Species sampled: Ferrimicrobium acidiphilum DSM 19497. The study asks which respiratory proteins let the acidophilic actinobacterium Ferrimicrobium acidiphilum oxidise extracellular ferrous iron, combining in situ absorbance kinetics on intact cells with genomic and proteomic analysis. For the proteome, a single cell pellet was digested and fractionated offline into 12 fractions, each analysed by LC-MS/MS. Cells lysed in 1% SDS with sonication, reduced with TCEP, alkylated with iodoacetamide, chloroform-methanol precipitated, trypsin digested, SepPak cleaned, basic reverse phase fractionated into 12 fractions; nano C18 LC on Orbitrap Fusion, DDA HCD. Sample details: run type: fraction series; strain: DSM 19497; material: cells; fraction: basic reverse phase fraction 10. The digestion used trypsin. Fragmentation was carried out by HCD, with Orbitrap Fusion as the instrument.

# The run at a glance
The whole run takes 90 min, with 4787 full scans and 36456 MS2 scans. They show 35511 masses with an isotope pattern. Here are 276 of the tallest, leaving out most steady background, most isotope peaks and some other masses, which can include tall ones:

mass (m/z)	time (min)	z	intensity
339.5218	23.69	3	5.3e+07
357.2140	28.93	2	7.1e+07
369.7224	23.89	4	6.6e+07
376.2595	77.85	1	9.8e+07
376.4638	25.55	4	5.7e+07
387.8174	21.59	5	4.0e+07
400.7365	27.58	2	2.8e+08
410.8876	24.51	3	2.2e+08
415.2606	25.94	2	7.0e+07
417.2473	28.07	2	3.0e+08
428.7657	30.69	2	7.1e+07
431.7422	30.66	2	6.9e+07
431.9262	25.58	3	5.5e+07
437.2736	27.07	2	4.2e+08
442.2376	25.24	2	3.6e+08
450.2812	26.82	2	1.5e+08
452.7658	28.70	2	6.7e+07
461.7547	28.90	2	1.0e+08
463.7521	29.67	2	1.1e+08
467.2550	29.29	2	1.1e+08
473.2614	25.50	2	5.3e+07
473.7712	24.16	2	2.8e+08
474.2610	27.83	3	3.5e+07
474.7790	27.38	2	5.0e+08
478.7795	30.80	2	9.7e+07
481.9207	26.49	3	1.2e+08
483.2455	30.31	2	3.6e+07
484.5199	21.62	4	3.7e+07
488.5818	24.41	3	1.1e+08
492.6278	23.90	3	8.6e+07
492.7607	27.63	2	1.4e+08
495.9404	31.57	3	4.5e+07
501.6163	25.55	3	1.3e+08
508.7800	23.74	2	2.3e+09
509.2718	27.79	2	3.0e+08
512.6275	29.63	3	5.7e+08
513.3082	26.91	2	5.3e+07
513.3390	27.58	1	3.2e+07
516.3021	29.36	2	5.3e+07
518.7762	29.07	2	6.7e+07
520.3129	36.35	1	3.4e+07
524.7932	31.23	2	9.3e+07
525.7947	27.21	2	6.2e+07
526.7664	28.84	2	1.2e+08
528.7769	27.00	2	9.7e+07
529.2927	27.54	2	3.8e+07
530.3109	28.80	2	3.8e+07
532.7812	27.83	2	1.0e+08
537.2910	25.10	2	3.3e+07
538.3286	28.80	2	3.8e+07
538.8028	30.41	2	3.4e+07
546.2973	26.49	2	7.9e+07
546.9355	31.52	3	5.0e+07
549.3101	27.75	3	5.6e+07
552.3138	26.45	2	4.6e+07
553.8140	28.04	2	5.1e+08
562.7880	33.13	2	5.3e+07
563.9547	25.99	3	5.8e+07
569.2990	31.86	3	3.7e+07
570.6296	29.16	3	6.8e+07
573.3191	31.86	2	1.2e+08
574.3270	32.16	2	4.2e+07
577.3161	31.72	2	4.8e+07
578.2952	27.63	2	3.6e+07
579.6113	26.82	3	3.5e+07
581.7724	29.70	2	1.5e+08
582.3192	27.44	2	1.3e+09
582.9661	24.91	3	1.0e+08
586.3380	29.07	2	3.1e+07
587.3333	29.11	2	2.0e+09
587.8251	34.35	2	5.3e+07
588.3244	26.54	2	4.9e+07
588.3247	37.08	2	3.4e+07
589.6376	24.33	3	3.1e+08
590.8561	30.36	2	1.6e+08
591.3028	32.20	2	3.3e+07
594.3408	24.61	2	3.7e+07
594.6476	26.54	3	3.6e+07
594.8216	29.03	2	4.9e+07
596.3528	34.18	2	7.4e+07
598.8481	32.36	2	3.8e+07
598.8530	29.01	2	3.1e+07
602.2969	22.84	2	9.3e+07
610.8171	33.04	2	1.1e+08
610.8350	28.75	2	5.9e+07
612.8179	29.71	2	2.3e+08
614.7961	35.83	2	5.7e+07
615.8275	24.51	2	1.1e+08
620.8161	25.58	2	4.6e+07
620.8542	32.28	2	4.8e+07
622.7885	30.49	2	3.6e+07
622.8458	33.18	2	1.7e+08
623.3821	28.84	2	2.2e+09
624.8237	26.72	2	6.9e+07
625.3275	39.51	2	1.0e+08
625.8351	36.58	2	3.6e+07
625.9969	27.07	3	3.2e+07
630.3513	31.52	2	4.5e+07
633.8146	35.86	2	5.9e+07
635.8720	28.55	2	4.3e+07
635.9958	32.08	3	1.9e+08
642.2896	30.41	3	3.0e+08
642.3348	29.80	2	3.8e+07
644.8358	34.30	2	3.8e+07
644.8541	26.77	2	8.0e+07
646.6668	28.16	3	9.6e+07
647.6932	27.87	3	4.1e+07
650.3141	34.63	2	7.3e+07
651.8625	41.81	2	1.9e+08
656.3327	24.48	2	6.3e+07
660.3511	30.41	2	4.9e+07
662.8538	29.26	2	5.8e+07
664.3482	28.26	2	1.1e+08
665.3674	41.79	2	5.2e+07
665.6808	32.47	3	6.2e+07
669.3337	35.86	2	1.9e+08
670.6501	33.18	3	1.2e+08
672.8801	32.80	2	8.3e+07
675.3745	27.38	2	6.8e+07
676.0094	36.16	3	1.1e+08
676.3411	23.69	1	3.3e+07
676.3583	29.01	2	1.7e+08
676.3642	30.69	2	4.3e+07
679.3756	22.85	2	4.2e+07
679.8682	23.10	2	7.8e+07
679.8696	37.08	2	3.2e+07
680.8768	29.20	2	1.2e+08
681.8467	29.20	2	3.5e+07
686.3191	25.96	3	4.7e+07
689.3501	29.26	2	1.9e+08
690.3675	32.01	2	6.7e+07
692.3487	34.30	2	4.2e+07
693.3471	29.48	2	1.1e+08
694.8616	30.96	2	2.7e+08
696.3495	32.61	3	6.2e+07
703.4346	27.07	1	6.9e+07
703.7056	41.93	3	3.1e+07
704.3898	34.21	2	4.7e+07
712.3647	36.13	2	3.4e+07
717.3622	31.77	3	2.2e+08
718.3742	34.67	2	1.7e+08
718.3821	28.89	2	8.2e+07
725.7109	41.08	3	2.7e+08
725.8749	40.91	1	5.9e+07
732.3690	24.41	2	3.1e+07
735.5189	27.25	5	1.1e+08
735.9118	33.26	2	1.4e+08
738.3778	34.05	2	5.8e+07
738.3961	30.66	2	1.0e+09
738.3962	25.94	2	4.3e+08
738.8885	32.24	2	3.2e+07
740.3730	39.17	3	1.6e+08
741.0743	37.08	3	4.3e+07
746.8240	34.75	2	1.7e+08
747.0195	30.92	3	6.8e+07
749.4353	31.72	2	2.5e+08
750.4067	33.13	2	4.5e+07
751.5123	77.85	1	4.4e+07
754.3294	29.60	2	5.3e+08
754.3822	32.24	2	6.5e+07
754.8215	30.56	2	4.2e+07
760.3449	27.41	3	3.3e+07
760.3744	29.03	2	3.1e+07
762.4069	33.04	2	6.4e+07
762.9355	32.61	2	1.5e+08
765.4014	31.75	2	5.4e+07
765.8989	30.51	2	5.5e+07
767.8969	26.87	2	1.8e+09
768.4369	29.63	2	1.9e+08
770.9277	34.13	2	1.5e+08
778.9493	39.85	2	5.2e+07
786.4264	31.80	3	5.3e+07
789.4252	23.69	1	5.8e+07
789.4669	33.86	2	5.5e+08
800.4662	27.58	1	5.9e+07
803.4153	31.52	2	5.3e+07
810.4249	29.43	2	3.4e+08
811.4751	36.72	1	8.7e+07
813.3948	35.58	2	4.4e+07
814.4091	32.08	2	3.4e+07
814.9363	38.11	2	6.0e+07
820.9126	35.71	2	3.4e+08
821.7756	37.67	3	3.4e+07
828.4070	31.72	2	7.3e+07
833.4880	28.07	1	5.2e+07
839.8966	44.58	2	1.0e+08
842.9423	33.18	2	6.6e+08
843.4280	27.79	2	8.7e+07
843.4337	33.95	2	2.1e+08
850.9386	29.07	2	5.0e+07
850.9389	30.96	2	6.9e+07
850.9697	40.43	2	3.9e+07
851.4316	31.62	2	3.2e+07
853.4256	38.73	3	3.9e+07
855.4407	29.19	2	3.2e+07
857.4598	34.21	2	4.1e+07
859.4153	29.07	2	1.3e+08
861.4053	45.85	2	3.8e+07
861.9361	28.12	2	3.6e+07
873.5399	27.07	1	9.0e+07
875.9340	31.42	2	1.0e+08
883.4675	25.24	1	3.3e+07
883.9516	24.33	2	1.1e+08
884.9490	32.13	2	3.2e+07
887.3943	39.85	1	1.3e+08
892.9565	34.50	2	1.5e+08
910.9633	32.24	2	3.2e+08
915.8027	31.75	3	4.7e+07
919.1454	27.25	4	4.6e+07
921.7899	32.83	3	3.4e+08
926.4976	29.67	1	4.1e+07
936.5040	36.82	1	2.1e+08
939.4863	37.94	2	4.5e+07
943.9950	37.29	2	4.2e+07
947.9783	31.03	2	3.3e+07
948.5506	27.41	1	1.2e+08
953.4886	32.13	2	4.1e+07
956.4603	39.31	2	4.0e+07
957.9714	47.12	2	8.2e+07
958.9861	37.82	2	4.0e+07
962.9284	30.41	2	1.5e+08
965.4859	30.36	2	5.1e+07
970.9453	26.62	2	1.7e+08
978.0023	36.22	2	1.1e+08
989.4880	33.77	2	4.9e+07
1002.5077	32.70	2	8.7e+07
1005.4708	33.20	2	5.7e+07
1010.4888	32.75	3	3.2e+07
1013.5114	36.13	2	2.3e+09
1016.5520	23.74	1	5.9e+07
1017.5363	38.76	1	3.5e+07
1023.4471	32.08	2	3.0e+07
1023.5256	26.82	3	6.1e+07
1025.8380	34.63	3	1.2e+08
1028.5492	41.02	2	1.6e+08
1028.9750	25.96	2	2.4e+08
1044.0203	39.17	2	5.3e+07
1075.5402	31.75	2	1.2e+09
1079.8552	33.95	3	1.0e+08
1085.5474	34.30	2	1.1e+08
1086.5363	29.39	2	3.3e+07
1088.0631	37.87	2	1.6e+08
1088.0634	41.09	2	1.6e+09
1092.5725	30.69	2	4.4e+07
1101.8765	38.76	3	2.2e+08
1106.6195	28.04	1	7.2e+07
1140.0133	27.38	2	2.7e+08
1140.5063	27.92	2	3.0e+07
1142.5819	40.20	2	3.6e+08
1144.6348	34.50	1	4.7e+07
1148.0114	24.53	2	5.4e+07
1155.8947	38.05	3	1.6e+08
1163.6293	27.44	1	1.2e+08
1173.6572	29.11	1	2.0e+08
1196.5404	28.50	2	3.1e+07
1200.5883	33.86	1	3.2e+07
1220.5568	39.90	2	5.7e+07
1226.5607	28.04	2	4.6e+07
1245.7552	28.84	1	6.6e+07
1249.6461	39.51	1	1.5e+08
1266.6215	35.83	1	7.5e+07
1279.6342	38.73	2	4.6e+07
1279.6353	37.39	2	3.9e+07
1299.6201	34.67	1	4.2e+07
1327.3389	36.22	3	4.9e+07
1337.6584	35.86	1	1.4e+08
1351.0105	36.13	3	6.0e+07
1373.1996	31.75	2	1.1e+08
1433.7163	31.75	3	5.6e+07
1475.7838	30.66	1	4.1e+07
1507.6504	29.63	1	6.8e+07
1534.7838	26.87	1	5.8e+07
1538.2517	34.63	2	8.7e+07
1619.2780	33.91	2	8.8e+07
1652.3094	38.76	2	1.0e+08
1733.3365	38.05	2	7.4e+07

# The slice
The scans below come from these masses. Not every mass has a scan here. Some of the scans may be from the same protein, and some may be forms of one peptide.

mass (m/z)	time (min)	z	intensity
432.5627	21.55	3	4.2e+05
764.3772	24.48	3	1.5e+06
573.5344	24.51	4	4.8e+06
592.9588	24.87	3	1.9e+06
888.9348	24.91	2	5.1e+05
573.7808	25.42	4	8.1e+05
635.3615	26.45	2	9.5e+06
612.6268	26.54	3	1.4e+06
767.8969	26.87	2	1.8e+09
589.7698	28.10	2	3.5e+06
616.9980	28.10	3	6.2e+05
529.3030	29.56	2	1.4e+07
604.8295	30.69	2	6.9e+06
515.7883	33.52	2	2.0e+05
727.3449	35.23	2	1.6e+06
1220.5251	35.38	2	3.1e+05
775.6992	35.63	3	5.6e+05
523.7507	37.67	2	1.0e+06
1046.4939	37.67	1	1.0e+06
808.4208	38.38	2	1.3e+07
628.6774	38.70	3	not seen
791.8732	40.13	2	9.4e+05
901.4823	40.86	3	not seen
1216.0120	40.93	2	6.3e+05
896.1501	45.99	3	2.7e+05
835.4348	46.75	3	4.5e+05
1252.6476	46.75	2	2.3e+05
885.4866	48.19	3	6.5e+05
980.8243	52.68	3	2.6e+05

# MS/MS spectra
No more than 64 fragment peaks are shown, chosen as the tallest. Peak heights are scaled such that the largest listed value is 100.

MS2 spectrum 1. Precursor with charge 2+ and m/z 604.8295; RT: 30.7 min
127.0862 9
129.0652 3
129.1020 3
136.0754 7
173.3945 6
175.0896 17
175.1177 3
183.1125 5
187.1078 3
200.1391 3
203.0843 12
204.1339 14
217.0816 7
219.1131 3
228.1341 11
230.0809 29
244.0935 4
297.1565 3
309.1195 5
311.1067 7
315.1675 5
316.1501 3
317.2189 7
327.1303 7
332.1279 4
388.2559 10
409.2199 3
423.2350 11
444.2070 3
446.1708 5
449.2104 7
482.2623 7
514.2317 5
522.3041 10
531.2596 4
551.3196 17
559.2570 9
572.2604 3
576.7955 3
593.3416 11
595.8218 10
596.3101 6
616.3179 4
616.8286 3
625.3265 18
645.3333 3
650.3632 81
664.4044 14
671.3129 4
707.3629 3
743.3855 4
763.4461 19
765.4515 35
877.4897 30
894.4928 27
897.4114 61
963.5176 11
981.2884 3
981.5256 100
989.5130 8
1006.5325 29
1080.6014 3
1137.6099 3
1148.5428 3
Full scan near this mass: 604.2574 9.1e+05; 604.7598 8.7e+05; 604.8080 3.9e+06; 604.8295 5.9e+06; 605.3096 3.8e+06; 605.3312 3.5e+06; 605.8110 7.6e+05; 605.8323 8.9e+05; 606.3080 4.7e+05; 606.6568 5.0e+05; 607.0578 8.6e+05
First choice: AGVSETLYALGK
Confidence: confident, 99%
Alternative assignments: none
Peaks accounted for:
b2 129.0652
y1-H2O 129.1020
imm. Y 136.0754
y2-NH3 187.1078
a3 200.1391
y2 204.1339
b3 228.1341
b4-H2O 297.1565
b4 315.1675
internal VSE 316.1501
y3 317.2189
y4 388.2559
b5 444.2070
y9-H2O++ 482.2623
y5 551.3196
p-H2O++ 595.8218
p-NH3++ 596.3101
y6 664.4044
y7 765.4515
y8 894.4928
y9-H2O 963.5176
y9 981.5256
y10 1080.6014
y11 1137.6099

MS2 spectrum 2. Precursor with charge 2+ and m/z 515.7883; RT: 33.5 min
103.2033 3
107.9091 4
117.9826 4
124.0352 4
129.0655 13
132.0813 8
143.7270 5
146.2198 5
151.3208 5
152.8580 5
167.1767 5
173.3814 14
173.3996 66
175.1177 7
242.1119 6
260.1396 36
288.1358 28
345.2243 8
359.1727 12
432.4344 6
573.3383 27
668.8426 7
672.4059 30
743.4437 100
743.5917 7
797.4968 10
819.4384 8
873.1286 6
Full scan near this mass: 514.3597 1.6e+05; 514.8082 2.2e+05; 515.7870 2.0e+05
First choice: TWAVIDAVR
Confidence: confident, 99%
Alternative assignments: none
Peaks accounted for:
y1 175.1177
a2 260.1396
b2 288.1358
y3 345.2243
b3 359.1727
y5 573.3383
y6 672.4059
y7 743.4437

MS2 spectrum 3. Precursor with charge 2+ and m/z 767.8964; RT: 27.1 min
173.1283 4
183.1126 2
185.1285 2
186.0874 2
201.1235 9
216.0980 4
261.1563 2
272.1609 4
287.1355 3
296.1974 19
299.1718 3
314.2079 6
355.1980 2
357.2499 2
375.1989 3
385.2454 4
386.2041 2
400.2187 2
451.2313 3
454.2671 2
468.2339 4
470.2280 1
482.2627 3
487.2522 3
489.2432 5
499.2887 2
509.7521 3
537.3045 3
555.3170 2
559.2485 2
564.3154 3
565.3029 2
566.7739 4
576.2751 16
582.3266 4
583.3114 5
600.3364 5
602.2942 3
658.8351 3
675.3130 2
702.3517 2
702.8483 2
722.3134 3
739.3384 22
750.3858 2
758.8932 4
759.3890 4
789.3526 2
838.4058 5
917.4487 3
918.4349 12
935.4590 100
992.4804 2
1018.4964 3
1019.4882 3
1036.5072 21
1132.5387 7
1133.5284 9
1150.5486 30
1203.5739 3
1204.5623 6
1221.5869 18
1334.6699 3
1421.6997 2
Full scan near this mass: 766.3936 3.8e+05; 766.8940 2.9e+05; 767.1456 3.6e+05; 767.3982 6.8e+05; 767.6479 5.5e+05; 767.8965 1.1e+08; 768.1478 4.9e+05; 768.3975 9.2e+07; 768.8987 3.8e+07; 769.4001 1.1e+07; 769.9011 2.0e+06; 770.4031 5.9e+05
First choice: unassigned

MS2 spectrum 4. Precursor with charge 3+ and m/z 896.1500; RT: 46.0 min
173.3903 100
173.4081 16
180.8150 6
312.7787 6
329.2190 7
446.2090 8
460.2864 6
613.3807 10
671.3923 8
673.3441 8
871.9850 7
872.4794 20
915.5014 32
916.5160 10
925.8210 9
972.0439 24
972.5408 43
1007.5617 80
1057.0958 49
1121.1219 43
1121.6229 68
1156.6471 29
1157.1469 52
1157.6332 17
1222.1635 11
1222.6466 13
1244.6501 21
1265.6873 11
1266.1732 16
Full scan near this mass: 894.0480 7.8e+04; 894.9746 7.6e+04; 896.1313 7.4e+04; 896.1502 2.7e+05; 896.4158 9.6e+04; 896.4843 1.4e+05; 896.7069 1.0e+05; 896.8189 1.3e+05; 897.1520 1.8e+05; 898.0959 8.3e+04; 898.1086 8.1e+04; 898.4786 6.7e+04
First choice: GVSMAQVALSW(diox)LADRPAVSSVILGAR
Confidence: doubtful, 35%
Alternative assignments: none
Peaks accounted for:
b5 446.2090
y12++ 613.3807
y16++ 871.9850
y17++ 915.5014
y18++ 972.0439
y18++ iso1 972.5408
y19++ 1007.5617
y20++ 1057.0958
y21++ 1121.1219
y21++ iso1 1121.6229
y22++ 1156.6471
y22++ iso1 1157.1469
y23++ 1222.1635
y24++ 1265.6873

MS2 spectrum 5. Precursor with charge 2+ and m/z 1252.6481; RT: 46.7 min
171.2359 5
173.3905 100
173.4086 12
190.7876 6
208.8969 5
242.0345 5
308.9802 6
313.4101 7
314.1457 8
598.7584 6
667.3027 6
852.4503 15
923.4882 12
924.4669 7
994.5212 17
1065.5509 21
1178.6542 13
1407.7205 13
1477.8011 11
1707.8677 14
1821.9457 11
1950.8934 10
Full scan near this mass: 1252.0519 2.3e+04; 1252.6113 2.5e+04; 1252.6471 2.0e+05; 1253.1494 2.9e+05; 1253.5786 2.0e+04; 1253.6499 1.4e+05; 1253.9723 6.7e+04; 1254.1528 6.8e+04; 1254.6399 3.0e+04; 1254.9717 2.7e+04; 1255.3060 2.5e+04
First choice: ANQAGLEITEAEVLAAAGTTDFLAK
Confidence: fairly confident, 90%
Alternative assignments: none
Peaks accounted for:
b3 314.1457
b7-NH3 667.3027
y8 852.4503
y9 923.4882
y10 994.5212
y11 1065.5509
y12 1178.6542
y15 1477.8011
y17 1707.8677

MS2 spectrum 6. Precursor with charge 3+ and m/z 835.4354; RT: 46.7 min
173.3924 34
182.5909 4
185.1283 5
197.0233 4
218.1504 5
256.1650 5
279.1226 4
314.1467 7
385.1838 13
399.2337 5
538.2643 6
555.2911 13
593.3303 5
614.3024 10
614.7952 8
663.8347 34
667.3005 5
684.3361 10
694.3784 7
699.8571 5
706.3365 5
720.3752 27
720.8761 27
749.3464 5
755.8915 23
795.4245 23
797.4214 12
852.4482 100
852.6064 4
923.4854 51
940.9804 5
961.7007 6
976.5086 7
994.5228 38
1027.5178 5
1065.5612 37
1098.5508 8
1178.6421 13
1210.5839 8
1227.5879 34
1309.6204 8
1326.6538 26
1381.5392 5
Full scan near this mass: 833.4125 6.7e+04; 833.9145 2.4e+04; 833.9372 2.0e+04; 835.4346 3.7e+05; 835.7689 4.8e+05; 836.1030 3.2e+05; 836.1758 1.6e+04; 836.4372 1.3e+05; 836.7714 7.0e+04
Same neutral mass as scan 5, in a different charge state and at about the same time. Recurring here: that scan's b3, y8, y9, y10, y11 and y12.
First choice: ANQAGLEITEAEVLAAAGTTDFLAK
Confidence: confident, 99%
Alternative assignments: none
Peaks accounted for:
internal LA 185.1283
y2 218.1504
internal LAA 256.1650
b3 314.1467
b4 385.1838
b6-NH3 538.2643
b6 555.2911
y5 593.3303
b7-NH3 667.3005
b7 684.3361
y6 694.3784
y7 795.4245
b8 797.4214
y8 852.4482
y9 923.4854
y10-H2O 976.5086
y10 994.5228
y11 1065.5612
b11 1098.5508
y12 1178.6421
b12 1227.5879
b13-NH3 1309.6204
b13 1326.6538

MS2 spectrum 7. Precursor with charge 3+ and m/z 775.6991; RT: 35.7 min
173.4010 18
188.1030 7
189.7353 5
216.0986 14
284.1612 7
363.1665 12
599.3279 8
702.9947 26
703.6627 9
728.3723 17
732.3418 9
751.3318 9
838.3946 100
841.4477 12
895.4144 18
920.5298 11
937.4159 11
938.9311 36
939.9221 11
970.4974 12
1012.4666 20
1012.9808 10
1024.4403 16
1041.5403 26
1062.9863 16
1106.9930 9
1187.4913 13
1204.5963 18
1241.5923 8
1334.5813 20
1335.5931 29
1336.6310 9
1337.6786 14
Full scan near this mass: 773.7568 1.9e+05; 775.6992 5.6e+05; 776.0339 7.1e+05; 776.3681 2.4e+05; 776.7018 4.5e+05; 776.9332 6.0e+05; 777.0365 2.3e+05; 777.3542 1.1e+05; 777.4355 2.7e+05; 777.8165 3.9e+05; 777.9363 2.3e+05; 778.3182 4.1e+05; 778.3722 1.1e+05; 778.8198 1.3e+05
First choice: LSTFSNPDQMYAEIETHVSR
Confidence: confident, 99%
Alternative assignments: none
Peaks accounted for:
b3-H2O 284.1612
y5 599.3279
y6 728.3723
y14++ 838.3946
y7 841.4477
y15++ 895.4144
y16++ 938.9311
y8 970.4974
y17++ 1012.4666
y9 1041.5403
y18++ 1062.9863
y10 1204.5963

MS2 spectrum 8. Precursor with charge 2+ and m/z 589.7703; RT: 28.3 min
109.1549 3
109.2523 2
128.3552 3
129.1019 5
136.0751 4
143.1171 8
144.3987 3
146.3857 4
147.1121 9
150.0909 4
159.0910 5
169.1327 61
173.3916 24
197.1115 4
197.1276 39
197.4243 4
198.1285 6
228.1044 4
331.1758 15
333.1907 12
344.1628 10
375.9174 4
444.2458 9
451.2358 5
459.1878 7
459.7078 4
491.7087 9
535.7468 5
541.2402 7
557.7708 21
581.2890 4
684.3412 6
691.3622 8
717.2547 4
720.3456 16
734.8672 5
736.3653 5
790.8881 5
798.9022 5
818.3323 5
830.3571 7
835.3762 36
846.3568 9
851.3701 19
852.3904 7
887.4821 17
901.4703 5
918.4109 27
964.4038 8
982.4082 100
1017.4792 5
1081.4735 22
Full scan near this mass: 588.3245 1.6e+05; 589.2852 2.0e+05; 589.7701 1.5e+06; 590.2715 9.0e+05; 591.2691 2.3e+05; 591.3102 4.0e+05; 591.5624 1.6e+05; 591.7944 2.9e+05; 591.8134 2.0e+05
First choice: no peptide assigned

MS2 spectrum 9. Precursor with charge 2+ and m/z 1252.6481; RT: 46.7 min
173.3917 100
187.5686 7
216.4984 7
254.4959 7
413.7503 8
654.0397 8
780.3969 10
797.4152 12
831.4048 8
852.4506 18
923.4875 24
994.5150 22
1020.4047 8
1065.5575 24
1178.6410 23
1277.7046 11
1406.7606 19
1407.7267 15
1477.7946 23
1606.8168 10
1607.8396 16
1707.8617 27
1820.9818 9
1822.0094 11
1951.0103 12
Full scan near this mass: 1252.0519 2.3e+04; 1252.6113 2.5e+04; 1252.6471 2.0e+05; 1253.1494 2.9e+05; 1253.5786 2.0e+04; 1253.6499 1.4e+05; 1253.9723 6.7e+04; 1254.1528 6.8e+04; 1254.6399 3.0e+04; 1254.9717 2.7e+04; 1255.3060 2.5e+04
Same precursor as scan 5 and at about the same time. The peaks in common include that scan's y8, y9, y10, y11, y12, y15 and y17.
First choice: ANQAGLEITEAEVLAAAGTTDFLAK
Confidence: fairly confident, 90%
Alternative assignments: none
Peaks accounted for:
b8-NH3 780.3969
b8 797.4152
y8 852.4506
y9 923.4875
y10 994.5150
y11 1065.5575
y12 1178.6410
y13 1277.7046
y14 1406.7606
y15 1477.7946
y16 1606.8168
y17 1707.8617
y18 1820.9818

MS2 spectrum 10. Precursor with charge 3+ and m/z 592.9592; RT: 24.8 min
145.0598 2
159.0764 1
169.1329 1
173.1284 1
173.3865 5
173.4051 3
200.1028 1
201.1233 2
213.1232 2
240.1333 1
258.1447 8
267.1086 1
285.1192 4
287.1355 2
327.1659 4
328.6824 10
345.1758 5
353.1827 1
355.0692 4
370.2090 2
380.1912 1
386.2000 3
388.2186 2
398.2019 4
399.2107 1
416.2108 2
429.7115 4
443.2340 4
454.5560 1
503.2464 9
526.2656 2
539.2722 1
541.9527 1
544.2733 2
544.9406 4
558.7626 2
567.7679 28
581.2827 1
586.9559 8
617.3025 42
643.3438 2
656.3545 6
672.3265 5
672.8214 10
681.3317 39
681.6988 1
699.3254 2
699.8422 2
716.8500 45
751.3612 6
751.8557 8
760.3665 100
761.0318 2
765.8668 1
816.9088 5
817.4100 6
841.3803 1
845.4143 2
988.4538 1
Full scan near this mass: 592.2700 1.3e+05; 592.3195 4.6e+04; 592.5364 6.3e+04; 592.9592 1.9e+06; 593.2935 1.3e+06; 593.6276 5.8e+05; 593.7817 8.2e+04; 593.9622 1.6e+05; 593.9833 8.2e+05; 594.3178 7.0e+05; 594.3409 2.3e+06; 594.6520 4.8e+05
First choice: SGLSAQVEFSDGRPGGGR
Confidence: confident, 99%
Alternative assignments: none
Peaks accounted for:
b2 145.0598
internal SA 159.0764
internal LS-CO 173.1284
internal AQ 200.1028
internal LS 201.1233
b3-H2O 240.1333
b3 258.1447
internal SAQ 287.1355
b4-H2O 327.1659
y7++ 328.6824
b4 345.1758
y8++ 386.2000
a5 388.2186
b5-H2O 398.2019
b5 416.2108
y9++ 429.7115
y5 443.2340
y10++ 503.2464
b6-H2O 526.2656
b6 544.2733
y16+++ 544.9406
y11-H2O++ 558.7626
y11++ 567.7679
p-H2O+++ 586.9559
y12++ 617.3025
b7 643.3438
y7 656.3545
y13-H2O++ 672.3265
y13-NH3++ 672.8214
y13++ 681.3317
y14++ 716.8500
y15-H2O++ 751.3612
y15-NH3++ 751.8557
y15++ 760.3665
y16++ 816.9088
y16++ iso1 817.4100
y9-NH3 841.3803
y17++ 845.4143

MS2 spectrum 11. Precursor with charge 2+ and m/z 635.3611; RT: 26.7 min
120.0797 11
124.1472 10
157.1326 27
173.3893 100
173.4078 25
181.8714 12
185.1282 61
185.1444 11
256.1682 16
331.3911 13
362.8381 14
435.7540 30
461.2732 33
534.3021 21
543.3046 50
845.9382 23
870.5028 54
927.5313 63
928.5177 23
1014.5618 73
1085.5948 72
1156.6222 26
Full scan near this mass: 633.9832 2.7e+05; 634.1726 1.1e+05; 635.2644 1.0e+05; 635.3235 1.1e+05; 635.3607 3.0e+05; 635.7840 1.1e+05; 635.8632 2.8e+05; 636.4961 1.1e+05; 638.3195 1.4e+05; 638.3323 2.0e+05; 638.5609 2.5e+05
First choice: IAASGPQAILNSK
Confidence: confident, 99%
Alternative assignments: none
Peaks accounted for:
a2 157.1326
b2 185.1282
b3 256.1682
y8++ 435.7540
y4 461.2732
y11-H2O++ 534.3021
y11++ 543.3046
y8 870.5028
y9 927.5313
y10 1014.5618
y11 1085.5948
y12 1156.6222

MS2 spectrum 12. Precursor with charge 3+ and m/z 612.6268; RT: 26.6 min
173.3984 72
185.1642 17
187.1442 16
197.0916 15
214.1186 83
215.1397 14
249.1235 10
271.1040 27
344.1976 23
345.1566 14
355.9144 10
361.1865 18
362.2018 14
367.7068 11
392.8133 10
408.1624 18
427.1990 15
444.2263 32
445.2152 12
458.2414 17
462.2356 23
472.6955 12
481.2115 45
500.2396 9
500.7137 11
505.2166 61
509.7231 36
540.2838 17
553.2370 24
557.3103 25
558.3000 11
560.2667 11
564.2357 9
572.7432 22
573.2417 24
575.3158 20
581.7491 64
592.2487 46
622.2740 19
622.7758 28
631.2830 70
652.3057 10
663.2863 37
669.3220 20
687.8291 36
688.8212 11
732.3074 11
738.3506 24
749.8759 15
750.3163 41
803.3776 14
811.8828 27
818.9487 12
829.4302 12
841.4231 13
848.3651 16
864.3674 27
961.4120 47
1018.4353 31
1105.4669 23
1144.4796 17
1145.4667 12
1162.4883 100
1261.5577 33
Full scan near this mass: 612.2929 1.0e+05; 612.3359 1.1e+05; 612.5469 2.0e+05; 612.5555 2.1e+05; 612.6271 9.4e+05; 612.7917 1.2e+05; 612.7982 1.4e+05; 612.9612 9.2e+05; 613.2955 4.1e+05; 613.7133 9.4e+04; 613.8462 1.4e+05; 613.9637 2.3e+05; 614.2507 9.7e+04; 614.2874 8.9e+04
First choice: VNFTIVGSGPNSASPHHD
Confidence: confident, 99%
Alternative assignments: none
Peaks accounted for:
internal TI-CO 187.1442
b2-NH3 197.0916
b2 214.1186
internal TI 215.1397
internal FT 249.1235
y2 271.1040
b3 361.1865
y3 408.1624
b4-H2O 444.2263
b4 462.2356
y9-NH3++ 472.6955
y9++ 481.2115
y10-H2O++ 500.7137
y4 505.2166
y10++ 509.7231
y11++ 553.2370
b5-H2O 557.3103
y12-H2O++ 572.7432
y12-H2O++ iso1 573.2417
b5 575.3158
y12++ 581.7491
y5 592.2487
y13-H2O++ 622.2740
y13-H2O++ iso1 622.7758
y13++ 631.2830
y6 663.2863
y14++ 687.8291
y7-H2O 732.3074
y15++ 738.3506
y7 750.3163
y16-NH3++ 803.3776
y16++ 811.8828
y8 864.3674
y9 961.4120
y10 1018.4353
y11 1105.4669
y12-H2O 1144.4796
y12-NH3 1145.4667
y12 1162.4883
y13 1261.5577

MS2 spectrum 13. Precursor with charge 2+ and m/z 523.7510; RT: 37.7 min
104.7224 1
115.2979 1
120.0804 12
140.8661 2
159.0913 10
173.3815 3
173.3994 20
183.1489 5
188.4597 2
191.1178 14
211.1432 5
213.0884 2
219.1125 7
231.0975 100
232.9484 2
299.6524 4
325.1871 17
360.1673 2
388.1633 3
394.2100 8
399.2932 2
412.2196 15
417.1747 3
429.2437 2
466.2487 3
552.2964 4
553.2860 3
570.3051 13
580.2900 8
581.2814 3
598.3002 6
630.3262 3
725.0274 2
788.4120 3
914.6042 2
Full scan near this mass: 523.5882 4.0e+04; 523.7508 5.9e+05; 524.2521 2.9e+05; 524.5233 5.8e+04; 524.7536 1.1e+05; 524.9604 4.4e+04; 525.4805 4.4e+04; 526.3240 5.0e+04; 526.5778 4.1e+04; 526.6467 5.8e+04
First choice: FAPINSWPD
Confidence: confident, 98%
Alternative assignments: none
Peaks accounted for:
imm. F 120.0804
imm. W 159.0913
internal PI-CO 183.1489
a2 191.1178
internal PI 211.1432
y2-H2O 213.0884
b2 219.1125
y2 231.0975
internal PIN 325.1871
internal NSW 388.1633
internal PINS 412.2196
y3 417.1747
b4 429.2437
internal PINSW 598.3002
b6 630.3262

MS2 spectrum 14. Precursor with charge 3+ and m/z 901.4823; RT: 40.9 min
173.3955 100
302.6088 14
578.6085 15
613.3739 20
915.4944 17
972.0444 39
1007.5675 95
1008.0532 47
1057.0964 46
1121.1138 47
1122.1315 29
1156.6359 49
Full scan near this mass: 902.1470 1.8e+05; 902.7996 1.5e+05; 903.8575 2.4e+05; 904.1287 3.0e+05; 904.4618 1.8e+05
First choice: GVSM(ox)AQVALSW(diox)LADRPAVSSVILGAR
Confidence: doubtful, 35%
Alternative assignments: none
Peaks accounted for:
y12++ 613.3739
y17++ 915.4944
y18++ 972.0444
y19++ 1007.5675
y20++ 1057.0964
y21++ 1121.1138
y22++ 1156.6359

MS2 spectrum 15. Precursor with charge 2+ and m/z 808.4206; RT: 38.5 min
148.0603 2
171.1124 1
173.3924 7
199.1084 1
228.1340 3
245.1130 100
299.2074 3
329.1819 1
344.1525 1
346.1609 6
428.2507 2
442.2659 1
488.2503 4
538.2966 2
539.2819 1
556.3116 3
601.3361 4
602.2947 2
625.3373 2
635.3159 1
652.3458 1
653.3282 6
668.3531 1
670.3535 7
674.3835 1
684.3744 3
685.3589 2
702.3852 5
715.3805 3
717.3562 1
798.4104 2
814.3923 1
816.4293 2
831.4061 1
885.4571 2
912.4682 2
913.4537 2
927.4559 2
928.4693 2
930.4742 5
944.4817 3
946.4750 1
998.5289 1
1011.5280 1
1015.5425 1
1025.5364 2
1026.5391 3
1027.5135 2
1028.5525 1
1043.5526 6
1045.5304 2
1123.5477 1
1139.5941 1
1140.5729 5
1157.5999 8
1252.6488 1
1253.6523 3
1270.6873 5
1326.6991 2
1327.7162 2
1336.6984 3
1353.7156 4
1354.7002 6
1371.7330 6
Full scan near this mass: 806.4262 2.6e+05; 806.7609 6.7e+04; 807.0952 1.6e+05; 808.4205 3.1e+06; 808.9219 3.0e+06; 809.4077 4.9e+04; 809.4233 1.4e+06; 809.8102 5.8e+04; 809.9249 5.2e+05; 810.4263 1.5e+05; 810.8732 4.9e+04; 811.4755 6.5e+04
First choice: not identified

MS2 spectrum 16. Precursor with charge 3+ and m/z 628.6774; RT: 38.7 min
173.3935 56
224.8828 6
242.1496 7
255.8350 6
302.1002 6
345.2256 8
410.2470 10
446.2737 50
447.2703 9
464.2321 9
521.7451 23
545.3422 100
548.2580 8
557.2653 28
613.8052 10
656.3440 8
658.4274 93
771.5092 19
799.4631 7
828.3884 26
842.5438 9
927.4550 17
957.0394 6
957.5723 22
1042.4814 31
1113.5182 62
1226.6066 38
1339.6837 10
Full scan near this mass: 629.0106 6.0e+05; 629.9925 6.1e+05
First choice: Q(deam)RLQEDGVDALLVTLGR
Confidence: leaning, 75%
Alternative assignments: QRLQ(deam)EDGVDALLVTLGR (doubtful, 20%)
Positional isomers that this scan does not fully resolve.
Peaks accounted for (best match):
internal LQ 242.1496
internal EDG 302.1002
y3 345.2256
y4 446.2737
b8++ 464.2321
b9++ 521.7451
y5 545.3422
b10-H2O++ 548.2580
b10++ 557.2653
b11++ 613.8052
b5 656.3440
y6 658.4274
y7 771.5092
b7 828.3884
y8 842.5438
b8 927.4550
y9 957.5723
b9 1042.4814
b10 1113.5182
b11 1226.6066
b12 1339.6837

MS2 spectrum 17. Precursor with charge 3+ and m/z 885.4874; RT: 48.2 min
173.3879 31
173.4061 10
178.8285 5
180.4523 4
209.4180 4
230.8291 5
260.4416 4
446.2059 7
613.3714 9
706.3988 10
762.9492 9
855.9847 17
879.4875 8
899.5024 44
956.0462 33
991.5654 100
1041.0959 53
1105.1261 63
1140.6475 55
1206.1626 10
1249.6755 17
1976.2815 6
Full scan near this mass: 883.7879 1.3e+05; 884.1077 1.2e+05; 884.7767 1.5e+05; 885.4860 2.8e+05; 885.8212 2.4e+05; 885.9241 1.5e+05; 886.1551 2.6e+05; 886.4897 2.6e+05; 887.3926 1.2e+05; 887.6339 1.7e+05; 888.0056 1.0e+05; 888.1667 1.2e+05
First choice: GVSMAQVALSWLADRPAVSSVILGAR
Confidence: fairly confident, 90%
Alternative assignments: none
Peaks accounted for:
b5 446.2059
y12++ 613.3714
y14++ 706.3988
y15++ 762.9492
y16++ 855.9847
p-H2O+++ 879.4875
y17++ 899.5024
y18++ 956.0462
y19++ 991.5654
y20++ 1041.0959
y21++ 1105.1261
y22++ 1140.6475
y23++ 1206.1626
y24++ 1249.6755

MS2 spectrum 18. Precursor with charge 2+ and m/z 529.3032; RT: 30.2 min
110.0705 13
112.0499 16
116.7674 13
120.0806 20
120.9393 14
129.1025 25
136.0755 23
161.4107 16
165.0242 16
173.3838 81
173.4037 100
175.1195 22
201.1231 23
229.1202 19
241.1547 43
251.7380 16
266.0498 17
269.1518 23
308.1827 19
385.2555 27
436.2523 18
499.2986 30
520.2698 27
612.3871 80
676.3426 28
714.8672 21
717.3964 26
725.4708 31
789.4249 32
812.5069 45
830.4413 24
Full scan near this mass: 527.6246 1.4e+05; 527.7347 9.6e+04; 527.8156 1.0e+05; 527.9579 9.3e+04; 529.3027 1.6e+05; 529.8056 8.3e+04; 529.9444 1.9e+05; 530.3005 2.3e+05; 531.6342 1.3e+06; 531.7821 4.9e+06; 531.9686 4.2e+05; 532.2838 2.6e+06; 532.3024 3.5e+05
First choice: SGTSLLNPLR
Confidence: confident, 99%
Alternative assignments: none
Peaks accounted for:
y1 175.1195
y3 385.2555
y4 499.2986
y5 612.3871
y6 725.4708
y7 812.5069

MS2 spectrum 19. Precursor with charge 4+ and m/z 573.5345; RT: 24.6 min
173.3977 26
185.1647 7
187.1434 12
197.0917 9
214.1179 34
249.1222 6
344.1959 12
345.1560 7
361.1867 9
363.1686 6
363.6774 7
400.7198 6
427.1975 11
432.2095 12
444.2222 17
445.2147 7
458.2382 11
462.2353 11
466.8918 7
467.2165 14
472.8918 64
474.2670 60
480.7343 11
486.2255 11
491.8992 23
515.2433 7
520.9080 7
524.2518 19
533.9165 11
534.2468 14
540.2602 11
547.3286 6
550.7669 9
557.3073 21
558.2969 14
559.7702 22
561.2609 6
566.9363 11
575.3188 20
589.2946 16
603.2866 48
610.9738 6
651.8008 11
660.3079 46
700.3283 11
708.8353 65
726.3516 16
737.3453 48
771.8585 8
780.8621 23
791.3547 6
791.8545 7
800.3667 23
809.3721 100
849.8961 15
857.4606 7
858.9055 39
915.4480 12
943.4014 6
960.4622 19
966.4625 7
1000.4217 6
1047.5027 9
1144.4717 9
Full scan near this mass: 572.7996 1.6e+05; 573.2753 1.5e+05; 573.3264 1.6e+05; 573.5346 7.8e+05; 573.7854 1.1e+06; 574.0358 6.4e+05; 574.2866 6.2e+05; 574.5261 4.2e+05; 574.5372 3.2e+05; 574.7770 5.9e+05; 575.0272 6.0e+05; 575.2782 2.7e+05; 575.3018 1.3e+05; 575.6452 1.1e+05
Relative to scan 12, this peptide measures about 455.25 Da heavier. The peaks in common include scan 12's b2, b3, b4 and b5. Shifted by that mass, divided by the ion's charge: that scan's y2 to 726.3516 (y6 here), y4 to 960.4622 (y8 here), y5 to 1047.5027 (y9 here), y9++ to 708.8353 (y13++ here), y10++ to 737.3453 (y14++ here).
First choice: VNFTIVGSGPNSASPHHDPTTR
Confidence: confident, 99%
Alternative assignments: none
Peaks accounted for:
b2-NH3 197.0917
b2 214.1179
internal FT 249.1222
internal NFT-H2O 345.1560
b3 361.1867
internal NFT 363.1686
y6++ 363.6774
y7++ 432.2095
b4-H2O 444.2222
b4 462.2353
y13+++ 472.8918
y4 474.2670
y8++ 480.7343
y14+++ 491.8992
y9-H2O++ 515.2433
y15+++ 520.9080
y9++ 524.2518
y10-H2O++ 550.7669
b5-H2O 557.3073
b5-NH3 558.2969
y10++ 559.7702
b5 575.3188
y5 589.2946
y11++ 603.2866
y12-NH3++ 651.8008
y12++ 660.3079
y13++ 708.8353
y6 726.3516
y14++ 737.3453
y15-H2O++ 771.8585
y15++ 780.8621
y16-H2O++ 800.3667
y16++ 809.3721
y17-H2O++ 849.8961
y17++ 858.9055
y18++ 915.4480
y8 960.4622
y9 1047.5027

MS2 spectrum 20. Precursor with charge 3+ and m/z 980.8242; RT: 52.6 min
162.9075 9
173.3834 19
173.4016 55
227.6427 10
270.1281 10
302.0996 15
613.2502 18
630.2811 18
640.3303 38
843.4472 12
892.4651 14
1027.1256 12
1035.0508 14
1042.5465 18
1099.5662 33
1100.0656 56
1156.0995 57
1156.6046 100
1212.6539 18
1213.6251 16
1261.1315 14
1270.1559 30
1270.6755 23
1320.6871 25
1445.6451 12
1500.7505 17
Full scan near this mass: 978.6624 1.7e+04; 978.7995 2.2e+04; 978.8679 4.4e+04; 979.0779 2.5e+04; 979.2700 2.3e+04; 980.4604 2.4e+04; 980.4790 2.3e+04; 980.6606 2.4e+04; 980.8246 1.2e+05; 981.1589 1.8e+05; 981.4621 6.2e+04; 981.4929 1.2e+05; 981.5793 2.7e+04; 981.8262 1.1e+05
First choice: DDATNIIDAEVAVITSIGHDHLPQLGPE
Confidence: fairly confident, 90%
Alternative assignments: none
Peaks accounted for:
b3 302.0996
b6-NH3 613.2502
b6 630.2811
y6 640.3303
y17++ 892.4651
y21++ 1099.5662
y21++ iso1 1100.0656
y22++ 1156.0995
y22++ iso1 1156.6046
y23++ 1212.6539
y24-NH3++ 1261.1315
y14 1500.7505

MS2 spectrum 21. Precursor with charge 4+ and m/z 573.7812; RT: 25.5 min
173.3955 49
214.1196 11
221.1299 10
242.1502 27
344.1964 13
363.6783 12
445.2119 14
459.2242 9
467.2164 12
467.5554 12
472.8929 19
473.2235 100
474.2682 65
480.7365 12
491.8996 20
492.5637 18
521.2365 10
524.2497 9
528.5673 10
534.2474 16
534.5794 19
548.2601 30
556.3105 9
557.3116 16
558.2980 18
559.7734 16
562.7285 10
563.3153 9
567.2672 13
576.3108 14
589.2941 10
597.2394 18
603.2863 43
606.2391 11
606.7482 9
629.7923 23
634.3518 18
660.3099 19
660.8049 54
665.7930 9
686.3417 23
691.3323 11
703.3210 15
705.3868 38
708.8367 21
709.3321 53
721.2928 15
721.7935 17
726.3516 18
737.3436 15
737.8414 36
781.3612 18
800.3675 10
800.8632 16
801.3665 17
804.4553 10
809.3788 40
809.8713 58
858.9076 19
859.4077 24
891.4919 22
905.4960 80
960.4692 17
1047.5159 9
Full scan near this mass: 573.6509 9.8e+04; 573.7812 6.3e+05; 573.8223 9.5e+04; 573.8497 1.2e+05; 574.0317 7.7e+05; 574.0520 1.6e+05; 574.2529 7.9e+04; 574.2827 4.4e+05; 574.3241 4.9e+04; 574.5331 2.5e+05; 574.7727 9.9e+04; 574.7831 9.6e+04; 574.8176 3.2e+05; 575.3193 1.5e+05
Against scan 19, the neutral mass is about 0.99 Da heavier. Recurring here: that scan's y6, y6++, y8, y8++, y9, y9++, y10++ and y11++. Moved by the same mass, divided by the ion's charge: scan 19's y12++ to 660.8049, y13++ to 709.3321, y13+++ to 473.2235, y14++ to 737.8414, y15++ to 781.3612.
First choice: VNFTIVGSGPN(deam)SASPHHDPTTR
Confidence: leaning, 80%
Alternative assignments: VN(deam)FTIVGSGPNSASPHHDPTTR (doubtful, 10%)
Positional isomers that this scan does not fully resolve.
Peaks accounted for (best match):
b2 214.1196
y6++ 363.6783
b4-NH3 445.2119
y13+++ 473.2235
y4 474.2682
y8++ 480.7365
y15+++ 521.2365
y9++ 524.2497
b5-H2O 557.3116
b5-NH3 558.2980
y10++ 559.7734
y5 589.2941
y11++ 603.2863
y12++ 660.8049
y13++ 709.3321
y6 726.3516
y14++ 737.8414
y15++ 781.3612
y16-H2O++ 800.8632
y16-NH3++ 801.3665
y16++ 809.8713
y17++ 859.4077
y8 960.4692
y9 1047.5159

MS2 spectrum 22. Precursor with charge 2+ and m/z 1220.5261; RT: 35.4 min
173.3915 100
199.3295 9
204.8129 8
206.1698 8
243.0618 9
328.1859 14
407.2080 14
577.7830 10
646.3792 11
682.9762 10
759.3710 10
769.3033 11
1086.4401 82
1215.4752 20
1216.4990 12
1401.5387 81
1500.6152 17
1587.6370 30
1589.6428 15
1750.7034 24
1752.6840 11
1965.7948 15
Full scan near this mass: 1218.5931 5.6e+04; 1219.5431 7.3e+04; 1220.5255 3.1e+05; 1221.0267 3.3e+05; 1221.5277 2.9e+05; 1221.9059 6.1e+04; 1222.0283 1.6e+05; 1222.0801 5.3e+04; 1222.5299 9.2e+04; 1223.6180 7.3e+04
First choice: VLDFGGTYSVGEEPGYC(cam)SDMTR
Confidence: fairly confident, 90%
Alternative assignments: none
Peaks accounted for:
b3 328.1859
y3 407.2080
y6 769.3033
y9 1086.4401
y10 1215.4752
y12 1401.5387
y13 1500.6152
y14 1587.6370
y15 1750.7034
y18 1965.7948

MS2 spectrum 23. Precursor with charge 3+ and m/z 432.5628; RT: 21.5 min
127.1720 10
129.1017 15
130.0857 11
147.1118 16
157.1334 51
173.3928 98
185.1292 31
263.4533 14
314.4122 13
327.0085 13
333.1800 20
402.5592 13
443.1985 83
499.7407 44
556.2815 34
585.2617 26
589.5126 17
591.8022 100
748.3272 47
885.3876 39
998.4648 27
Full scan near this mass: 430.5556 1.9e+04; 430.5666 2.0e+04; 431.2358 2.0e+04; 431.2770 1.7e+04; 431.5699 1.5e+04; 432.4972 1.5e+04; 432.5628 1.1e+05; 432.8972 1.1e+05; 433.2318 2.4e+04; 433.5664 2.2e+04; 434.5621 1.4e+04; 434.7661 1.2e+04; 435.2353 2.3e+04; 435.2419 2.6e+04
First choice: IALLHYHDGEK
Confidence: confident, 99%
Alternative assignments: none
Peaks accounted for:
y1-H2O 129.1017
y1-NH3 130.0857
y1 147.1118
a2 157.1334
b2 185.1292
y3 333.1800
y7++ 443.1985
y8++ 499.7407
y9++ 556.2815
y5 585.2617
y10++ 591.8022
y6 748.3272
y7 885.3876
y8 998.4648

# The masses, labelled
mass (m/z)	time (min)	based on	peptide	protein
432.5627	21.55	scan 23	IALLHYHDGEK	rplB
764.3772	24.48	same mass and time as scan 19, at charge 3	VNFTIVGSGPNSASPHHDPTTR	Putative peptidase (A0A0D8FXW7)
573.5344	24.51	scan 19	VNFTIVGSGPNSASPHHDPTTR	Putative peptidase (A0A0D8FXW7)
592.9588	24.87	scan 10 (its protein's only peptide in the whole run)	SGLSAQVEFSDGRPGGGR	Uncharacterized protein (A0A0D8FVL6) (rests on one peptide)
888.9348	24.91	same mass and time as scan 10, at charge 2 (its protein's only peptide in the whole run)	SGLSAQVEFSDGRPGGGR	Uncharacterized protein (A0A0D8FVL6) (rests on one peptide)
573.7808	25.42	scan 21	VNFTIVGSGPN(deam)SASPHHDPTTR (site uncertain)	Putative peptidase (A0A0D8FXW7)
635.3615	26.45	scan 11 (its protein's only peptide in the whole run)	IAASGPQAILNSK	caiD (rests on one peptide)
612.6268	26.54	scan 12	VNFTIVGSGPNSASPHHD	Putative peptidase (A0A0D8FXW7)
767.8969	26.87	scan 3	unknown	-
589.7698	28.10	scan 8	unknown	-
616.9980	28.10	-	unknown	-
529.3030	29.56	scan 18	SGTSLLNPLR	Putative peptidase (A0A0D8FXW7)
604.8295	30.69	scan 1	AGVSETLYALGK	lldD
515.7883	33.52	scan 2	TWAVIDAVR	gpr4
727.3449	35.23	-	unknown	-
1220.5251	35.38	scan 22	VLDFGGTYSVGEEPGYC(cam)SDMTR	Putative peptidase (A0A0D8FXW7)
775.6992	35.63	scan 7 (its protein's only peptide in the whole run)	LSTFSNPDQMYAEIETHVSR	carA2 (rests on one peptide)
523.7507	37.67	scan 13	FAPINSWPD	katG
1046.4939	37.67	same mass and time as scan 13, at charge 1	FAPINSWPD	katG
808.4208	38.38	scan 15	unknown	-
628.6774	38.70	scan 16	Q(deam)RLQEDGVDALLVTLGR (site uncertain)	Putative peptidase (A0A0D8FXW7)
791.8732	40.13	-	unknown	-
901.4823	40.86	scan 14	GVSM(ox)AQVALSW(diox)LADRPAVSSVILGAR (only a guess)	gpr4, if the peptide is right
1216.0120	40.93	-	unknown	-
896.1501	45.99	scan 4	GVSMAQVALSW(diox)LADRPAVSSVILGAR (only a guess)	gpr4, if the peptide is right
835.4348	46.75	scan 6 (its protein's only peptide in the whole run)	ANQAGLEITEAEVLAAAGTTDFLAK	Polymerase/histidinol phosphatase N-terminal domain-containing protein (A0A0D8FYB4) (rests on one peptide)
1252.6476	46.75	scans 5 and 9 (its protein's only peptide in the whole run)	ANQAGLEITEAEVLAAAGTTDFLAK	Polymerase/histidinol phosphatase N-terminal domain-containing protein (A0A0D8FYB4) (rests on one peptide)
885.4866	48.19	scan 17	GVSMAQVALSWLADRPAVSSVILGAR	gpr4
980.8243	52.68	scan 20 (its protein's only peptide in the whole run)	DDATNIIDAEVAVITSIGHDHLPQLGPE	fgs (rests on one peptide)

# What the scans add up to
- Scans 2 and 17: 2 peptides of L-glyceraldehyde 3-phosphate reductase (gpr4, A0A0D8FRD9). These scans cover residues 252-260 and 267-292 of its 345 residues. Scans 4 and 14 may belong here too.
- Scans 12, 16, 18, 19, 21 and 22: 5 peptides of Putative peptidase (FEAC_01050, A0A0D8FXW7). These scans cover residues 20-36, 131-140, 196-217 and 226-247 of its 374 residues.